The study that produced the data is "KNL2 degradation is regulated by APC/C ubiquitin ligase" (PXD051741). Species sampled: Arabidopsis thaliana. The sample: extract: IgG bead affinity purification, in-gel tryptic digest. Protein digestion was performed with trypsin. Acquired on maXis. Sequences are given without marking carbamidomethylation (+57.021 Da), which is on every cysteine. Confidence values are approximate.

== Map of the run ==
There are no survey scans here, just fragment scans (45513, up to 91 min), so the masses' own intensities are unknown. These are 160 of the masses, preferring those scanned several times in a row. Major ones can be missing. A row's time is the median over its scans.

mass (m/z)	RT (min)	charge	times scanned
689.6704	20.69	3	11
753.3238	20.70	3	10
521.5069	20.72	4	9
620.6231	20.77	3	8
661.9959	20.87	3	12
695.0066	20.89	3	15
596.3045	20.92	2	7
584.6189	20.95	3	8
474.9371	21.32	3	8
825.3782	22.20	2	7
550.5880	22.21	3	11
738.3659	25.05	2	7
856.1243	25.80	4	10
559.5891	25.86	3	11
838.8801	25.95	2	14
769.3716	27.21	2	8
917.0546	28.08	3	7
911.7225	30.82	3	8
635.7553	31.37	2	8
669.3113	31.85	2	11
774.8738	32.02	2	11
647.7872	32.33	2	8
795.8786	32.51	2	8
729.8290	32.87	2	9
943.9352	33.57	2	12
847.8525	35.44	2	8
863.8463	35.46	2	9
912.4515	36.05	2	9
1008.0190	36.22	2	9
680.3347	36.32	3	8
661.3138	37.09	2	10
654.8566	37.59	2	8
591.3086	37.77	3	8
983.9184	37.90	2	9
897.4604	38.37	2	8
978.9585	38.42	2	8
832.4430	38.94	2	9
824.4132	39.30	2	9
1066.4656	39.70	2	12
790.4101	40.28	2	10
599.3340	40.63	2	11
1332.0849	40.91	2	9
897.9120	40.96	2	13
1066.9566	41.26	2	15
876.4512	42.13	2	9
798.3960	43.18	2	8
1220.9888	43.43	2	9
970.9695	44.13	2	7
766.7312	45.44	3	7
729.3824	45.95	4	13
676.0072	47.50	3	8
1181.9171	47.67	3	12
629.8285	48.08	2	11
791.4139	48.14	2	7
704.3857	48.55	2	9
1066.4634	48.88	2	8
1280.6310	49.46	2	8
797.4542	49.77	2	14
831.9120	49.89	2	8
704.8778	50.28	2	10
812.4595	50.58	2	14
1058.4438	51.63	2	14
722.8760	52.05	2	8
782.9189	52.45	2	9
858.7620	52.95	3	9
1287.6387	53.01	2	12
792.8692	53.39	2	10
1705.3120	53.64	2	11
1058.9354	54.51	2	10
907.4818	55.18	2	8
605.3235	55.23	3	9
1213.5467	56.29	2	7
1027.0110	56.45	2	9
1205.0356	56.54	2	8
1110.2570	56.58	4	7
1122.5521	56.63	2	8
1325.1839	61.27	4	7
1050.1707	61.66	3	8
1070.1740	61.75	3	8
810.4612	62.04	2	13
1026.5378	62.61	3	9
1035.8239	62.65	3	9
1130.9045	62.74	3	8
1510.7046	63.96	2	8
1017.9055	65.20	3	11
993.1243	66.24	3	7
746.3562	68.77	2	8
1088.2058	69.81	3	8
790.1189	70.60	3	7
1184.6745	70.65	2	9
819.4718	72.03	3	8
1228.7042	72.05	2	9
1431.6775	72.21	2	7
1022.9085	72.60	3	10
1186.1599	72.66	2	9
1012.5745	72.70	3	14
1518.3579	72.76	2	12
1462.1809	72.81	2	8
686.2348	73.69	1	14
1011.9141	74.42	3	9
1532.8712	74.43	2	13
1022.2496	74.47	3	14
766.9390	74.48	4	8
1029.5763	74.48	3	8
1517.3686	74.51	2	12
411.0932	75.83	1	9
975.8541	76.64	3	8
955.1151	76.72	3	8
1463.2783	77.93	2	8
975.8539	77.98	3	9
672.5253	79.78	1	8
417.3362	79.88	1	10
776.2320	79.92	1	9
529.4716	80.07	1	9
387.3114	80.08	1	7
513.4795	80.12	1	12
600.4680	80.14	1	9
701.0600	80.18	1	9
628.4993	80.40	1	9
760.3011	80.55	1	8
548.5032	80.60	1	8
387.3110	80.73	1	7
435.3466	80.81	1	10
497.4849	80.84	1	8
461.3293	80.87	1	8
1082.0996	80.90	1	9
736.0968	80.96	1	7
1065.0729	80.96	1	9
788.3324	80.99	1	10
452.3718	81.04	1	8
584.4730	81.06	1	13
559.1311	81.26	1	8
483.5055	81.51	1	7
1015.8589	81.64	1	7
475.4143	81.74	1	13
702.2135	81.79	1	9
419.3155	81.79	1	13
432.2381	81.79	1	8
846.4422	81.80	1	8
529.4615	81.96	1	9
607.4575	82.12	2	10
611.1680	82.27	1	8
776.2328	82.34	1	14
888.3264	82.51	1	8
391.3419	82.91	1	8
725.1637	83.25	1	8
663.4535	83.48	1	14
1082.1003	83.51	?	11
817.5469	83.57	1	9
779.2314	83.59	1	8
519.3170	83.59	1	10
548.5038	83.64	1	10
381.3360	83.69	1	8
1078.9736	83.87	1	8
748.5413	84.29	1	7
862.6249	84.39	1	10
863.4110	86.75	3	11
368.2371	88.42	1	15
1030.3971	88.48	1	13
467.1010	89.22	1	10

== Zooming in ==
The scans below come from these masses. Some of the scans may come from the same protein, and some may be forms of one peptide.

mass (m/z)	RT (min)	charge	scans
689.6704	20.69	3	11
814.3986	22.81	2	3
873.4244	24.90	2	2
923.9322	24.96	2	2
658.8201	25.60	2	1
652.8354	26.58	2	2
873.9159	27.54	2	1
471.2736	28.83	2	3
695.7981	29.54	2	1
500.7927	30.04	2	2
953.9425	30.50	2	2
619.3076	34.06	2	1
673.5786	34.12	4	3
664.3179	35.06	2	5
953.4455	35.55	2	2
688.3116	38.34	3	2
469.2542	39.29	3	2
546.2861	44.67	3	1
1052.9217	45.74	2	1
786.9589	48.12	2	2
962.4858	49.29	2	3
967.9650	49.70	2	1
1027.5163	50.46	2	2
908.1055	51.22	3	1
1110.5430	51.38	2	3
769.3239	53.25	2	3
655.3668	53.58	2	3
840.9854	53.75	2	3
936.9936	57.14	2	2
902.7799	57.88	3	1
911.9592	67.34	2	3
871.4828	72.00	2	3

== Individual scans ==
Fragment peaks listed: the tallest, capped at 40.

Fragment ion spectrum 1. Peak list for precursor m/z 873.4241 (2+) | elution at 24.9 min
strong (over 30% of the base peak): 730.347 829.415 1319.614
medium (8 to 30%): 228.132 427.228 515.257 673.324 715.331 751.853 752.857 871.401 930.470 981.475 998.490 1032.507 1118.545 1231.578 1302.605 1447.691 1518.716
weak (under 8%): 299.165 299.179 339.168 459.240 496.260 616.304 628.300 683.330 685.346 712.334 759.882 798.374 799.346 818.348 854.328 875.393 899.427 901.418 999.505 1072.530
Peak identities: 515.257 [y5], 616.304 [y6], 673.324 [y7], 730.347 [y8], 829.415 [y9], 930.470 [y10], 1118.545 [y12], 1319.614 [y14], 1447.691 [y15], 1518.716 [y16], 228.132 [b2], 427.228 [b4], 628.300 [b6], 715.331 [b7], 1231.578 [b13], 712.334 [y8-H2O], 1302.605 [y14-NH3], 496.260 [b5-H2O], 798.374 [b8-H2O], 799.346 [b8-NH3], 899.427 [b9-H2O], 998.490 [b10-H2O]
Best match: NLAQSNSTTVGGTGPADR
How sure: 99%
Close rivals: none
Source protein: Splicing factor-like protein (Q9FIB8)

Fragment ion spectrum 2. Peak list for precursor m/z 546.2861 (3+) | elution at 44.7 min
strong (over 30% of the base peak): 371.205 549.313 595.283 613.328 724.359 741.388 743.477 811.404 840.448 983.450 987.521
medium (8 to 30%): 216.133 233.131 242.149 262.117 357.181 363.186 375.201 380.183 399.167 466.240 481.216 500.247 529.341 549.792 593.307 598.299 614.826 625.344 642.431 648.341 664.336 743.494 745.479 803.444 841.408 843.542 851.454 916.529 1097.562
Peak identities: 371.205 [y3], 500.247 [y4], 613.328 [y5], 741.388 [y6], 840.448 [y7], 987.521 [y8], 614.826 [y10++], 262.117 [b3], 216.133 [y2-H2O], 724.359 [y6-NH3], 1097.562 [y9-H2O], 549.792 [y9-NH3++], 375.201 [int. QFV]
Best match: GFGFIQFVQLEHSK
How sure: 99%
Close rivals: none
Source protein: Splicing factor-like protein (Q9FIB8)

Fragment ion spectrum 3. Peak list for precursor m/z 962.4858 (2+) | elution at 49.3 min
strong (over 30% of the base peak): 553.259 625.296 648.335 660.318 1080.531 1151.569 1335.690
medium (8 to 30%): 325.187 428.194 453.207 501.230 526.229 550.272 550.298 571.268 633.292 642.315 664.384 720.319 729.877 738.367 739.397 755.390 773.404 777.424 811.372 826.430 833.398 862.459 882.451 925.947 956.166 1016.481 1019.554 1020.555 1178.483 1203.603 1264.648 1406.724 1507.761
Peak identities: 453.207 [y3], 625.296 [y5], 738.367 [y6], 1080.531 [y9], 1151.569 [y10], 1264.648 [y11], 1335.690 [y12], 1406.724 [y13], 1507.761 [y14], 660.318 [b7], 773.404 [b8], 571.268 [b6-H2O], 642.315 [b7-H2O], 755.390 [b8-H2O], 826.430 [b9-H2O]
Best match: SSLETAALANDLIATYDR
How sure: 99%
Close rivals: none
Source protein: Meiosis-specific protein ASY2 (ASY2, F4JTJ9)

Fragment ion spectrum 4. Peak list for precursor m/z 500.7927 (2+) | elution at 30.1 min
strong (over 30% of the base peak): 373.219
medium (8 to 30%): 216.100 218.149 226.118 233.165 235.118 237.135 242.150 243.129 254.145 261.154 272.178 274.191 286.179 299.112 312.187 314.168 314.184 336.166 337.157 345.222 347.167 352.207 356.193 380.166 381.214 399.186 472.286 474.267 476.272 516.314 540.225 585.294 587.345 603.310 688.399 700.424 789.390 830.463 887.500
Peak identities: 274.191 [y2], 516.314 [y4], 587.345 [y5], 688.399 [y6], 830.463 [y8], 887.500 [y9], 242.150 [b3]
Best match: IGAATALEVR
How sure: 99%
Close rivals: none
Source protein: hypothetical protein (AT9943_LOCUS12928, A0A7G2EV96)

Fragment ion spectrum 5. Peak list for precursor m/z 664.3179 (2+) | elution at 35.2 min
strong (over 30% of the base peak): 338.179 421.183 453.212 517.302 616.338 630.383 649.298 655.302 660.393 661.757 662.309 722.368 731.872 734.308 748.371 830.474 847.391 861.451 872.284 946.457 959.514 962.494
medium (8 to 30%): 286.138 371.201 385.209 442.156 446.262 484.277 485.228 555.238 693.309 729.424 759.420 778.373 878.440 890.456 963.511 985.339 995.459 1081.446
Peak identities: no assignments
Best match: none found

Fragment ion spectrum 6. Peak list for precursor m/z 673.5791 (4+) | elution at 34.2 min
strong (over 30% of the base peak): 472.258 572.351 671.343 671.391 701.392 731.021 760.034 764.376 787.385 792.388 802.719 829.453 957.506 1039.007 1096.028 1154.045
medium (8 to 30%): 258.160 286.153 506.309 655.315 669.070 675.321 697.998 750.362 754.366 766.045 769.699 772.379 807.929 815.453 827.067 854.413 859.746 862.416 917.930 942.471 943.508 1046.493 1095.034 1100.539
Peak identities: no assignments
Best match: no confident match

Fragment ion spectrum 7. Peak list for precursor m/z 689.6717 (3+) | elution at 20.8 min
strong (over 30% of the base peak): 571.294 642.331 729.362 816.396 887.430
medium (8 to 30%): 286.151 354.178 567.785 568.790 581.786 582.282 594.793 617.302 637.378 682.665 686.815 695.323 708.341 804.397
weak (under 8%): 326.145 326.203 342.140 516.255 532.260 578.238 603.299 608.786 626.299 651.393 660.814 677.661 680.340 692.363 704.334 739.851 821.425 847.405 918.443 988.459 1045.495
Peak identities: 571.294 [y5], 286.151 [y5++], 642.331 [y6], 729.362 [y7], 816.396 [y8], 887.430 [y9], 1045.495 [y11], 708.341 [b7], 821.425 [b8], 326.145 [b4-H2O], 804.397 [b8-NH3], 918.443 [b10-NH3], 581.786 [b13-H2O++], 617.302 [b14-H2O++], 660.814 [b15-H2O++], 704.334 [b16-H2O++], 739.851 [b17-H2O++], 582.282 [b13-H2O++ isotope]
Best match: QSGANHIIGGSGTASSAPNNAR
How sure: 90%
Close rivals: none
Source protein: GBF-interacting protein 1 (GIP1, Q8VZS6)

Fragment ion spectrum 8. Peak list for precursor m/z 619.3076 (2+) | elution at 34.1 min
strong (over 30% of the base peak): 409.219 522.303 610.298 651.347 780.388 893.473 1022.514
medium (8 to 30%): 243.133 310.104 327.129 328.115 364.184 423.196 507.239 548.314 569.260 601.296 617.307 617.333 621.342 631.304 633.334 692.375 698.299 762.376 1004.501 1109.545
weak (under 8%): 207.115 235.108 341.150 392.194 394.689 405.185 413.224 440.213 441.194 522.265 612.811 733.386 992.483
Peak identities: 409.219 [y3], 522.303 [y4], 651.347 [y5], 780.388 [y6], 893.473 [y7], 1022.514 [y8], 1109.545 [y9], 392.194 [y3-NH3], 633.334 [y5-H2O], 762.376 [y6-H2O], 1004.501 [y8-H2O], 327.129 [b3-H2O], 328.115 [b3-NH3], 440.213 [b4-H2O], 441.194 [b4-NH3], 569.260 [b5-H2O], 698.299 [b6-H2O], 610.298 [precursor-H2O++], 207.115 [int. YA-CO], 235.108 [int. YA], 243.133 [int. EL]
Best match: QSELEEIYAR
How sure: 99%
Close rivals: none
Source protein: 65-kDa microtubule-associated protein 1 (MAP65-1, Q9FLP0) (or a close relative)

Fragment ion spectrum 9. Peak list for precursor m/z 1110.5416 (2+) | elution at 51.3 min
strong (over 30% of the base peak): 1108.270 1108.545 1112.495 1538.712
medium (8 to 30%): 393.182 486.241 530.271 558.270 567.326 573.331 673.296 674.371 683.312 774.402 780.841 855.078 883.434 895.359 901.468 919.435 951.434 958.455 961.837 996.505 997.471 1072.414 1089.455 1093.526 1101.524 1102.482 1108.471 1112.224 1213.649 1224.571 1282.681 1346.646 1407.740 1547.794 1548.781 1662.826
Peak identities: 1224.571 [y11], 1547.794 [y14], 774.402 [y14++], 1662.826 [y15], 558.270 [b7], 673.296 [b8], 883.434 [b10], 996.505 [b11], 1101.524 [precursor-H2O++]
Best match: AAMGGGLDPLLLN(deam)GMYDQGAVR
How sure: 45%
Close rivals: none
Source protein: Probable clathrin assembly protein At4g32285 (At4g32285, Q8S9J8), if the peptide is right

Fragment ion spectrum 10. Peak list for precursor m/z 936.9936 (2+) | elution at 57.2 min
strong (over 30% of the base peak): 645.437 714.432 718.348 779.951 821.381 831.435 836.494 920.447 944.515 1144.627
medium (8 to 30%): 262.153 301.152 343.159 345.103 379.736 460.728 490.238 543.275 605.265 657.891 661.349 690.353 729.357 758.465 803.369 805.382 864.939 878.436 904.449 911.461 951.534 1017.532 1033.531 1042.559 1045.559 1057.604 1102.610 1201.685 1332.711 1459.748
Peak identities: 490.238 [y4], 605.265 [y5], 718.348 [y6], 831.435 [y7], 944.515 [y8], 1057.604 [y9], 1144.627 [y10], 1459.748 [y12], 301.152 [b3], 543.275 [b5], 729.357 [b6], 1042.559 [b9], 911.461 [b8-H2O], 343.159 [int. IDN]
Best match: NSVLEWSILLIDNSNR
How sure: 99%
Close rivals: none
Source protein: Coatomer subunit delta (At5g05010, Q93Y22)

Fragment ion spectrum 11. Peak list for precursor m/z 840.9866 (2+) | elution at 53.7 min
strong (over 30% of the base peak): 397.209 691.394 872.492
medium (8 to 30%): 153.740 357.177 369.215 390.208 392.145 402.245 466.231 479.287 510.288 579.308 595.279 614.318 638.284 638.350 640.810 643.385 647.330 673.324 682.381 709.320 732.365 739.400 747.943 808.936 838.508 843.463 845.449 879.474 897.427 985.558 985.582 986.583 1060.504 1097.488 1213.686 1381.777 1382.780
Peak identities: 402.245 [y3], 643.385 [y5], 872.492 [y7], 985.582 [y8], 1213.686 [y10], 1381.777 [y12], 691.394 [y12++], 747.943 [y13++], 682.381 [y12-H2O++], 369.215 [int. SIPA], 397.209 [int. IPAD], 510.288 [int. PADLL], 638.350 [int. PADLLQ], 1382.780 [y12 isotope]
Best match: VSIPADLLQTIQNIR
How sure: 99%
Close rivals: none
Source protein: GBF-interacting protein 1 (GIP1, Q8VZS6)

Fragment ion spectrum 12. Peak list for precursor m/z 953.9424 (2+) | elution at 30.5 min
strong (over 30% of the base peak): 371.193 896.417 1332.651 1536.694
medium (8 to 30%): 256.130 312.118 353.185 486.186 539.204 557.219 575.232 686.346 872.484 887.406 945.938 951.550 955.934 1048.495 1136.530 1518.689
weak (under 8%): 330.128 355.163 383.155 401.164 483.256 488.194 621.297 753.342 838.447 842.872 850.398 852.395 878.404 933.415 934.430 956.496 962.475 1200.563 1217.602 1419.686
Peak identities: 371.193 [y4], 850.398 [y8], 1136.530 [y12], 1332.651 [y14], 1419.686 [y15], 330.128 [b3], 401.164 [b4], 488.194 [b5], 575.232 [b6], 1536.694 [b16], 896.417 [b19++], 256.130 [y3-H2O], 353.185 [y4-H2O], 1217.602 [y13-H2O], 312.118 [b3-H2O], 383.155 [b4-H2O], 557.219 [b6-H2O], 753.342 [b8-H2O], 1518.689 [b16-H2O], 887.406 [b19-H2O++], 483.256 [int. PVSGAA]
Best match: EEAASSPVSGAADHQVPASP
How sure: 90%
Close rivals: none
Source protein: 65-kDa microtubule-associated protein 1 (MAP65-1, Q9FLP0)

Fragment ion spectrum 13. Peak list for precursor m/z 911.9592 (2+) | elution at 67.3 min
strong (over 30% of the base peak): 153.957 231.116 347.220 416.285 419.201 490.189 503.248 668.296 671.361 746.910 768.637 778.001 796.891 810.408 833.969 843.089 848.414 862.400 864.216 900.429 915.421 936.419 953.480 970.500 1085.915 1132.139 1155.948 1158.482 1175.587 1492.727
Peak identities: no assignments
Best match: not identified

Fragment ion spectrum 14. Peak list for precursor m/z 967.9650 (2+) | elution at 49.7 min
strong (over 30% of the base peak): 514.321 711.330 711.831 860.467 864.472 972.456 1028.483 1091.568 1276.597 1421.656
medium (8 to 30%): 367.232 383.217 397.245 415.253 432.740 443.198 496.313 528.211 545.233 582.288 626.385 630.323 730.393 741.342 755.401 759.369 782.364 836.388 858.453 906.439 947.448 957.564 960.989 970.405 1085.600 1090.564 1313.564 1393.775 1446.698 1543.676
Peak identities: 1028.483 [y9], 1276.597 [y11], 1446.698 [y13], 545.233 [b5], 759.369 [b7], 906.439 [b8], 836.388 [y15-H2O++], 528.211 [b5-NH3]
Best match: MLENGLTFGSFDSNFVR picked at isotope +1
How sure: 75%
Close rivals: none
Source protein: GBF-interacting protein 1 (GIP1, Q8VZS6), if the peptide is right

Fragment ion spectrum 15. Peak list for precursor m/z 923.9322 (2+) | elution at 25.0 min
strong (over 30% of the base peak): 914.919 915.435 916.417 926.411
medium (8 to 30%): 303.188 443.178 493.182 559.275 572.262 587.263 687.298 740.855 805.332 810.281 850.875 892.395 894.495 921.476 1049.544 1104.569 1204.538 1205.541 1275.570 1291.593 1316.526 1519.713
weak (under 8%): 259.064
Peak identities: 687.298 [y5], 1204.538 [y10], 572.262 [b6], 1275.570 [b13], 914.919 [precursor-H2O++], 1205.541 [y10 isotope]
Best match: TEGQGVADVVFGDYDFK
How sure: 55%
Close rivals: none
Source protein: hypothetical protein (AT9943_LOCUS12928, A0A7G2EV96), if the peptide is right

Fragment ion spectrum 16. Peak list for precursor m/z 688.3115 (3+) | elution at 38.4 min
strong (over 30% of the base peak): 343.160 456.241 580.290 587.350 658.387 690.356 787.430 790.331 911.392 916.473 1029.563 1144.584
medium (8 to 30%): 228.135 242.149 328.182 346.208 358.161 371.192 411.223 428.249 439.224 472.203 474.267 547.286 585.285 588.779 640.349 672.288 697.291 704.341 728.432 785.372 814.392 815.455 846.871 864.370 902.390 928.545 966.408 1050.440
Peak identities: 547.286 [y4], 864.370 [y7], 1050.440 [y9], 697.291 [y12++], 790.331 [y13++], 846.871 [y14++], 911.392 [y15++], 242.149 [b2], 371.192 [b3], 902.390 [y15-H2O++], 966.408 [y16-H2O++]
Best match: LQEIWDEVGESDDERDK
How sure: 99%
Close rivals: none
Source protein: 65-kDa microtubule-associated protein 1 (MAP65-1, Q9FLP0)

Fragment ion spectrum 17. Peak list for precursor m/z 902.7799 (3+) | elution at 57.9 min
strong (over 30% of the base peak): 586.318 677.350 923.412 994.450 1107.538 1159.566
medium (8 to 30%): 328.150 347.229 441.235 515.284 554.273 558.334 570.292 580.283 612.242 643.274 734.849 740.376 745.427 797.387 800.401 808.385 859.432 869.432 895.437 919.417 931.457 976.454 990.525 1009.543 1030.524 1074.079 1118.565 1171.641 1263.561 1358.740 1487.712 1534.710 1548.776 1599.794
Peak identities: 347.229 [y3], 677.350 [y6], 808.385 [y7], 923.412 [y8], 994.450 [y9], 1107.538 [y10], 554.273 [y10++], 558.334 [b5], 931.457 [b9], 1030.524 [b10], 1159.566 [b11], 1599.794 [b15], 328.150 [int. EPT], 441.235 [int. PTEL]
Best match: IMSLIDSGNVEPTELLADMDSQISK
How sure: 90%
Close rivals: none
Source protein: 65-kDa microtubule-associated protein 1 (MAP65-1, Q9FLP0)

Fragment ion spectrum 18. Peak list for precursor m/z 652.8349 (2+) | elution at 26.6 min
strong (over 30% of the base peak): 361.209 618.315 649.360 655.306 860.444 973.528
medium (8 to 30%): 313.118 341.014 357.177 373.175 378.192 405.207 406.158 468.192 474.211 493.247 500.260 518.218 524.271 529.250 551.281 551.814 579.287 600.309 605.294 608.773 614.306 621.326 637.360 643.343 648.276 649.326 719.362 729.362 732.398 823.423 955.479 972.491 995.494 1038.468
Peak identities: 361.209 [y3], 524.271 [y4], 637.360 [y5]
Best match: YGPVNHIYVDK
How sure: 90%
Close rivals: none
Source protein: Splicing factor-like protein (Q9FIB8)

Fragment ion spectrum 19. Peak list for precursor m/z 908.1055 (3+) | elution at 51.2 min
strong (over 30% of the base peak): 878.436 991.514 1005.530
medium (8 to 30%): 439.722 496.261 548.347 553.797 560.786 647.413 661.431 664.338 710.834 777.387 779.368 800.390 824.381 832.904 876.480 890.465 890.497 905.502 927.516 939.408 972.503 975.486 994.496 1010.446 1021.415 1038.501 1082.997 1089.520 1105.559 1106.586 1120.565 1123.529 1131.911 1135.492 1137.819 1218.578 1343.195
Relative to scan 17, the neutral mass is about 15.98 Da heavier. Moved by the same mass: that scan's y7 to 824.381, y8 to 939.408, y9 to 1010.446, y10 to 1123.529.
Peak identities: 824.381 [y7], 939.408 [y8], 1010.446 [y9], 1123.529 [y10], 1082.997 [y20++]
Best match: IMSLIDSGNVEPTELLADM(ox)DSQISK
How sure: 60%
Close rivals: none
Source protein: 65-kDa microtubule-associated protein 1 (MAP65-1, Q9FLP0), if the peptide is right

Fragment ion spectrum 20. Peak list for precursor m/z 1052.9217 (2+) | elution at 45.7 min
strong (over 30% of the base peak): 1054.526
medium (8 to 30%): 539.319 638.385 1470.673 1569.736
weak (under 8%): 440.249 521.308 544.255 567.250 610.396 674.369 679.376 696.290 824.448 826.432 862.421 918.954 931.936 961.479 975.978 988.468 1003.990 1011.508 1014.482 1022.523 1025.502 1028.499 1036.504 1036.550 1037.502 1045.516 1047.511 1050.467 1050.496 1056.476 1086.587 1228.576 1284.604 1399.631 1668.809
Peak identities: 567.250 [y4], 696.290 [y5]
Best match: WMSACEEESWLEDYNR
How sure: 60%
Close rivals: none
Source protein: 65-kDa microtubule-associated protein 1 (MAP65-1, Q9FLP0) (or a close relative), if the peptide is right

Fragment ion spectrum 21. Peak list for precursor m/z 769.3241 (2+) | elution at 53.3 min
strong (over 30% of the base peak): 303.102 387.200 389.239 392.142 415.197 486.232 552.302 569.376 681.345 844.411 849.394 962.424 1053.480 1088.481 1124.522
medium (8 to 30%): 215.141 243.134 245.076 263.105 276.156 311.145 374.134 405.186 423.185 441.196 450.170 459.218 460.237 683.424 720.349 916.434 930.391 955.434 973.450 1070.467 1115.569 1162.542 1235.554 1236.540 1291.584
Peak identities: 276.156 [y2], 389.239 [y3], 552.302 [y4], 681.345 [y5], 844.411 [y6], 973.450 [y7], 1088.481 [y8], 1235.554 [y9], 303.102 [b2], 450.170 [b3], 955.434 [y7-H2O], 1070.467 [y8-H2O]
Best match: (ac)-MEFDEYEYLEK
How sure: 99%
Close rivals: none
Source protein: Splicing factor-like protein (Q9FIB8)

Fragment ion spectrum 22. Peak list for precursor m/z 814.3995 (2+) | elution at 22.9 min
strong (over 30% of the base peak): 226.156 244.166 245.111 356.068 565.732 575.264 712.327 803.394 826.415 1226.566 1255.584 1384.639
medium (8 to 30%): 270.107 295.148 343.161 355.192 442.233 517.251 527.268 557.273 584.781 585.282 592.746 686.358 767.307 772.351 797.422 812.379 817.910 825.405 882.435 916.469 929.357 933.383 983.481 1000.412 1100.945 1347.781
Peak identities: 244.166 [y2], 803.394 [y8], 916.469 [y9], 527.268 [y10++], 584.781 [y11++], 1255.584 [y12], 575.264 [b6], 712.327 [b7], 825.405 [b8], 882.435 [b9], 983.481 [b10], 1226.566 [b12], 1384.639 [b14], 226.156 [y2-H2O], 355.192 [b4-H2O], 442.233 [b5-H2O], 585.282 [y11++ isotope]
Best match: VSSVSDHIGTQDSAPK
How sure: 99%
Close rivals: none
Source protein: Splicing factor-like protein (Q9FIB8)

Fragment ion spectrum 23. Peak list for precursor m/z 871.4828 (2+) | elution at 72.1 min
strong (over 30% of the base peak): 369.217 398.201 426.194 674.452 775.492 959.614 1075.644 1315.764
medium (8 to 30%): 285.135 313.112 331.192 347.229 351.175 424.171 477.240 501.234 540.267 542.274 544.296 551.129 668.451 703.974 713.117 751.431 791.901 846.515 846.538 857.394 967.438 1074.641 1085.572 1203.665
Peak identities: 347.229 [y3], 674.452 [y6], 775.492 [y7], 846.538 [y8], 959.614 [y9], 1074.641 [y10], 1203.665 [y11], 313.112 [b3], 426.194 [b4], 398.201 [a4]
Best match: (pyro)-QSNILEDLATLTLLSK
How sure: 99%
Close rivals: none
Source protein: Coatomer subunit delta (At5g05010, Q93Y22)

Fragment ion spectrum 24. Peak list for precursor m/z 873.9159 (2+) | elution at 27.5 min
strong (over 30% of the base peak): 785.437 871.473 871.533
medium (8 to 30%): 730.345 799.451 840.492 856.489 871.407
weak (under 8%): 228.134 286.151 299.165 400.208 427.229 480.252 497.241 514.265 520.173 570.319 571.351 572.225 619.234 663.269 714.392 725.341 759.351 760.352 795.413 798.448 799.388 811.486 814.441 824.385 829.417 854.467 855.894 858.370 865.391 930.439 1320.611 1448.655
Relative to scan 1, the neutral mass is about 0.98 Da heavier. Shared peaks include scan 1's b2, b4, y8 and y9. Moved by the same mass: that scan's y14 to 1320.611, y15 to 1448.655.
Peak identities: 730.345 [y8], 829.417 [y9], 1320.611 [y14], 1448.655 [y15], 760.352 [y16++], 228.134 [b2], 427.229 [b4], 514.265 [b5], 497.241 [b5-NH3], 865.391 [precursor-NH3++]
Best match: NLAQSN(deam)STTVGGTGPADR
How sure: 85%
Close rivals: none
Source protein: Splicing factor-like protein (Q9FIB8)

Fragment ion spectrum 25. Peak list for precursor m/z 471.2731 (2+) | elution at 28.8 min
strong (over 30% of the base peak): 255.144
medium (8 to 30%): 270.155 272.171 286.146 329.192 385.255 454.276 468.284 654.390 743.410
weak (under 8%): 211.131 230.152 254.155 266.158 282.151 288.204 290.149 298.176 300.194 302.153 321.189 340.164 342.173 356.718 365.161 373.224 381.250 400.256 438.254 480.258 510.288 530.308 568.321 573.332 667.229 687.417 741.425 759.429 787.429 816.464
Peak identities: no assignments
Best match: no confident match

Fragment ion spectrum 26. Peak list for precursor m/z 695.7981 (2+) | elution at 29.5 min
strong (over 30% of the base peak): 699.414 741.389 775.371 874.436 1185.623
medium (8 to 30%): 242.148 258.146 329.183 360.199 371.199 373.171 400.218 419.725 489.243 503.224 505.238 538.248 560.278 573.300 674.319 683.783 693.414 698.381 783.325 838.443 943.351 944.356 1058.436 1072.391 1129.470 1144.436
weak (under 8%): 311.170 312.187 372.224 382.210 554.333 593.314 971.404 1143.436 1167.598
Peak identities: 505.238 [y5], 971.404 [y9], 1058.436 [y10], 1129.470 [y11]
Best match: NFASSYTDASN(deam)GR
How sure: 65%
Close rivals: none
Source protein: GBF-interacting protein 1 (GIP1, Q8VZS6), if the peptide is right

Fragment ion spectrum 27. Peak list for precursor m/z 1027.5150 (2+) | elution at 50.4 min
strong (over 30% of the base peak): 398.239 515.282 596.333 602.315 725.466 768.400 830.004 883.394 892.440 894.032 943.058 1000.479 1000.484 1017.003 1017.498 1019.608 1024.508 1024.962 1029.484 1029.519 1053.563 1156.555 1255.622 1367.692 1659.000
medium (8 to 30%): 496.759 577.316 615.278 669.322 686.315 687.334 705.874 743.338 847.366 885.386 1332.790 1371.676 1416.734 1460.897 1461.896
Peak identities: 768.400 [y6], 1156.555 [y10], 1255.622 [y11], 615.278 [b5], 686.315 [b6]
Best match: ADWELALVETASNLEHQK
How sure: 90%
Close rivals: none
Source protein: Probable clathrin assembly protein At4g32285 (At4g32285, Q8S9J8)

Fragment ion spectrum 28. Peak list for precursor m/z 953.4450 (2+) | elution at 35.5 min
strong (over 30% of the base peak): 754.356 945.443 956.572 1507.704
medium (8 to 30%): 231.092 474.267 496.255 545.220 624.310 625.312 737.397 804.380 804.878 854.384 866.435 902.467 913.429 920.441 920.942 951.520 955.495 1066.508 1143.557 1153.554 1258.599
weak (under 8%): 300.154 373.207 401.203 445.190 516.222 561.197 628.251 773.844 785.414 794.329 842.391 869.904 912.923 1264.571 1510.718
Peak identities: no assignments
Best match: not identified

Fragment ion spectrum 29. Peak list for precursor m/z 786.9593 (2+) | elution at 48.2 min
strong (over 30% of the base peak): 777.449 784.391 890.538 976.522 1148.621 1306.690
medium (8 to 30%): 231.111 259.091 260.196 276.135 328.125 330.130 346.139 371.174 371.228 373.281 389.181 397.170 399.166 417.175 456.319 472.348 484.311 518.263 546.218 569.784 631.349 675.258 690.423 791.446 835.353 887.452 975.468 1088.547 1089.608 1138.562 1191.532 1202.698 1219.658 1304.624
Peak identities: 976.522 [y9], 1089.608 [y10], 1202.698 [y11], 371.228 [b4], 484.311 [b5], 456.319 [a5], 276.135 [int. GFA]
Best match: LSGIIIPGFASTQLR
How sure: 60%
Close rivals: none
Source protein: Phospholipid--sterol O-acyltransferase (PSAT, Q4VCM1), if the peptide is right

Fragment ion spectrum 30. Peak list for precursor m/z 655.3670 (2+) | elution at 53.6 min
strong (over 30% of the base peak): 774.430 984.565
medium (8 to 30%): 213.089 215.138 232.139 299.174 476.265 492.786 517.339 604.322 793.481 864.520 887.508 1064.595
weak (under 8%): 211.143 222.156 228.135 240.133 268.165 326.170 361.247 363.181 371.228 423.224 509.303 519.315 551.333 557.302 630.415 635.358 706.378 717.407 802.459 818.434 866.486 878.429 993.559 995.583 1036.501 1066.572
Peak identities: no assignments
Best match: no reliable match

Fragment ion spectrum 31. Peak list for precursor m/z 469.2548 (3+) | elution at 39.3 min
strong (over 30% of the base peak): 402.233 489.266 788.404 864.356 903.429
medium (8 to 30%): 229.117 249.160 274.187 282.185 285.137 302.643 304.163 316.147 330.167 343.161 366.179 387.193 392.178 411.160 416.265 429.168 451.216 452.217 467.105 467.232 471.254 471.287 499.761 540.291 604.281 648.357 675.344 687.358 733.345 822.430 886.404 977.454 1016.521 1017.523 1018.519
Peak identities: 274.187 [y2], 540.291 [y4], 687.358 [y5], 788.404 [y6], 903.429 [y7], 452.217 [y7++], 1016.521 [y8], 886.404 [y7-NH3], 499.761 [y8-H2O++], 330.167 [int. LDT], 366.179 [int. HEV], 392.178 [int. YLD], 1017.523 [y8 isotope], 1018.519 [y8 2nd isotope]
Best match: LLYLDTFHEVR
How sure: 99%
Close rivals: none
Source protein: GBF-interacting protein 1 (GIP1, Q8VZS6)

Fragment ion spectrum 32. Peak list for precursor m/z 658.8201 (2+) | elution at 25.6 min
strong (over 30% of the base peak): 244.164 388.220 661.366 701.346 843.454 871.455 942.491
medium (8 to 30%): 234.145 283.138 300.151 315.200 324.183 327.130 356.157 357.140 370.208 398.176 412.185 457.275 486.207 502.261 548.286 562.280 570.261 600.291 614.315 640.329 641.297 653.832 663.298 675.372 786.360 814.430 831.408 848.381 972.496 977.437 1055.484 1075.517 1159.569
Peak identities: 244.164 [y2], 315.200 [y3], 457.275 [y5], 701.346 [y7], 814.430 [y8], 871.455 [y9], 942.491 [y10], 357.140 [b4-H2O], 1055.484 [b12-H2O]
Best match: SASEAGLDEAAAPK
How sure: 99%
Close rivals: none
Source protein: Meiosis-specific protein ASY2 (ASY2, F4JTJ9)

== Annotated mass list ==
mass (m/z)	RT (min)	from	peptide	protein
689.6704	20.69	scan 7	QSGANHIIGGSGTASSAPNNAR	GIP1
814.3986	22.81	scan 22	VSSVSDHIGTQDSAPK	Splicing factor-like protein (Q9FIB8)
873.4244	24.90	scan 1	NLAQSNSTTVGGTGPADR	Splicing factor-like protein (Q9FIB8)
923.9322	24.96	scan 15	TEGQGVADVVFGDYDFK (uncertain)	hypothetical protein (A0A7G2EV96), if the peptide is right
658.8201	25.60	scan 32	SASEAGLDEAAAPK	ASY2
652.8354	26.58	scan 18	YGPVNHIYVDK	Splicing factor-like protein (Q9FIB8)
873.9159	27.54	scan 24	NLAQSN(deam)STTVGGTGPADR	Splicing factor-like protein (Q9FIB8)
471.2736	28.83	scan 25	unassigned	-
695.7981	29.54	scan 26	NFASSYTDASN(deam)GR (uncertain)	GIP1, if the peptide is right
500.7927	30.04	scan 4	IGAATALEVR	hypothetical protein (A0A7G2EV96)
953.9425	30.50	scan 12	EEAASSPVSGAADHQVPASP	MAP65-1
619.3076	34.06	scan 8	QSELEEIYAR	MAP65-1 (or a close relative)
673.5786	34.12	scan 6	unassigned	-
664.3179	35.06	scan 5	unassigned	-
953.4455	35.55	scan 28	unassigned	-
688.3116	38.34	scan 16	LQEIWDEVGESDDERDK	MAP65-1
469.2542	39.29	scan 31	LLYLDTFHEVR	GIP1
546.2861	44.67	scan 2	GFGFIQFVQLEHSK	Splicing factor-like protein (Q9FIB8)
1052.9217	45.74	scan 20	WMSACEEESWLEDYNR (uncertain)	MAP65-1 (or a close relative), if the peptide is right
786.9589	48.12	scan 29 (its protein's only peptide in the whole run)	LSGIIIPGFASTQLR (uncertain)	PSAT, if the peptide is right (rests on one peptide)
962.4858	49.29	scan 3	SSLETAALANDLIATYDR	ASY2
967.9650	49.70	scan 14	MLENGLTFGSFDSNFVR picked at isotope +1 (uncertain)	GIP1, if the peptide is right
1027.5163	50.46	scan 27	ADWELALVETASNLEHQK	At4g32285
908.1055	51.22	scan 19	IMSLIDSGNVEPTELLADM(ox)DSQISK (uncertain)	MAP65-1, if the peptide is right
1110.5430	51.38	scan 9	AAMGGGLDPLLLN(deam)GMYDQGAVR (only a guess)	At4g32285, if the peptide is right
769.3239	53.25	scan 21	(ac)-MEFDEYEYLEK	Splicing factor-like protein (Q9FIB8)
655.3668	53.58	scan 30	unassigned	-
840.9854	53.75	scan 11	VSIPADLLQTIQNIR	GIP1
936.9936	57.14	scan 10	NSVLEWSILLIDNSNR	At5g05010
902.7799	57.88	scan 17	IMSLIDSGNVEPTELLADMDSQISK	MAP65-1
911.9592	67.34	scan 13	unassigned	-
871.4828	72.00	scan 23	(pyro)-QSNILEDLATLTLLSK	At5g05010

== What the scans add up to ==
- Scans 1, 2, 18, 21, 22 and 24: 5 peptides of Splicing factor-like protein (Q9FIB8). These scans cover residues 1-11, 248-265, 307-320, 339-354 and 468-478 of its 604 residues.
- Scans 3 and 32: 2 peptides of Meiosis-specific protein ASY2 (ASY2, F4JTJ9). These scans cover residues 1077-1090 and 1155-1172 of its 1399 residues.
- Scans 7, 11 and 31: 3 peptides of GBF-interacting protein 1 (GIP1, Q8VZS6). These scans cover residues 12-26, 56-66 and 109-130 of its 567 residues. Scans 14 and 26 may belong here too.
- Scans 8, 12, 16 and 17: 4 peptides of 65-kDa microtubule-associated protein 1 (MAP65-1, Q9FLP0). These scans cover residues 23-39, 322-331, 345-369 and 568-587 of its 587 residues. 1 of the peptides could also come from a close relative. Scans 19 and 20 may belong here too.
- Scans 10 and 23: 2 peptides of Coatomer subunit delta (At5g05010, Q93Y22). These scans cover residues 73-88 and 448-463 of its 527 residues.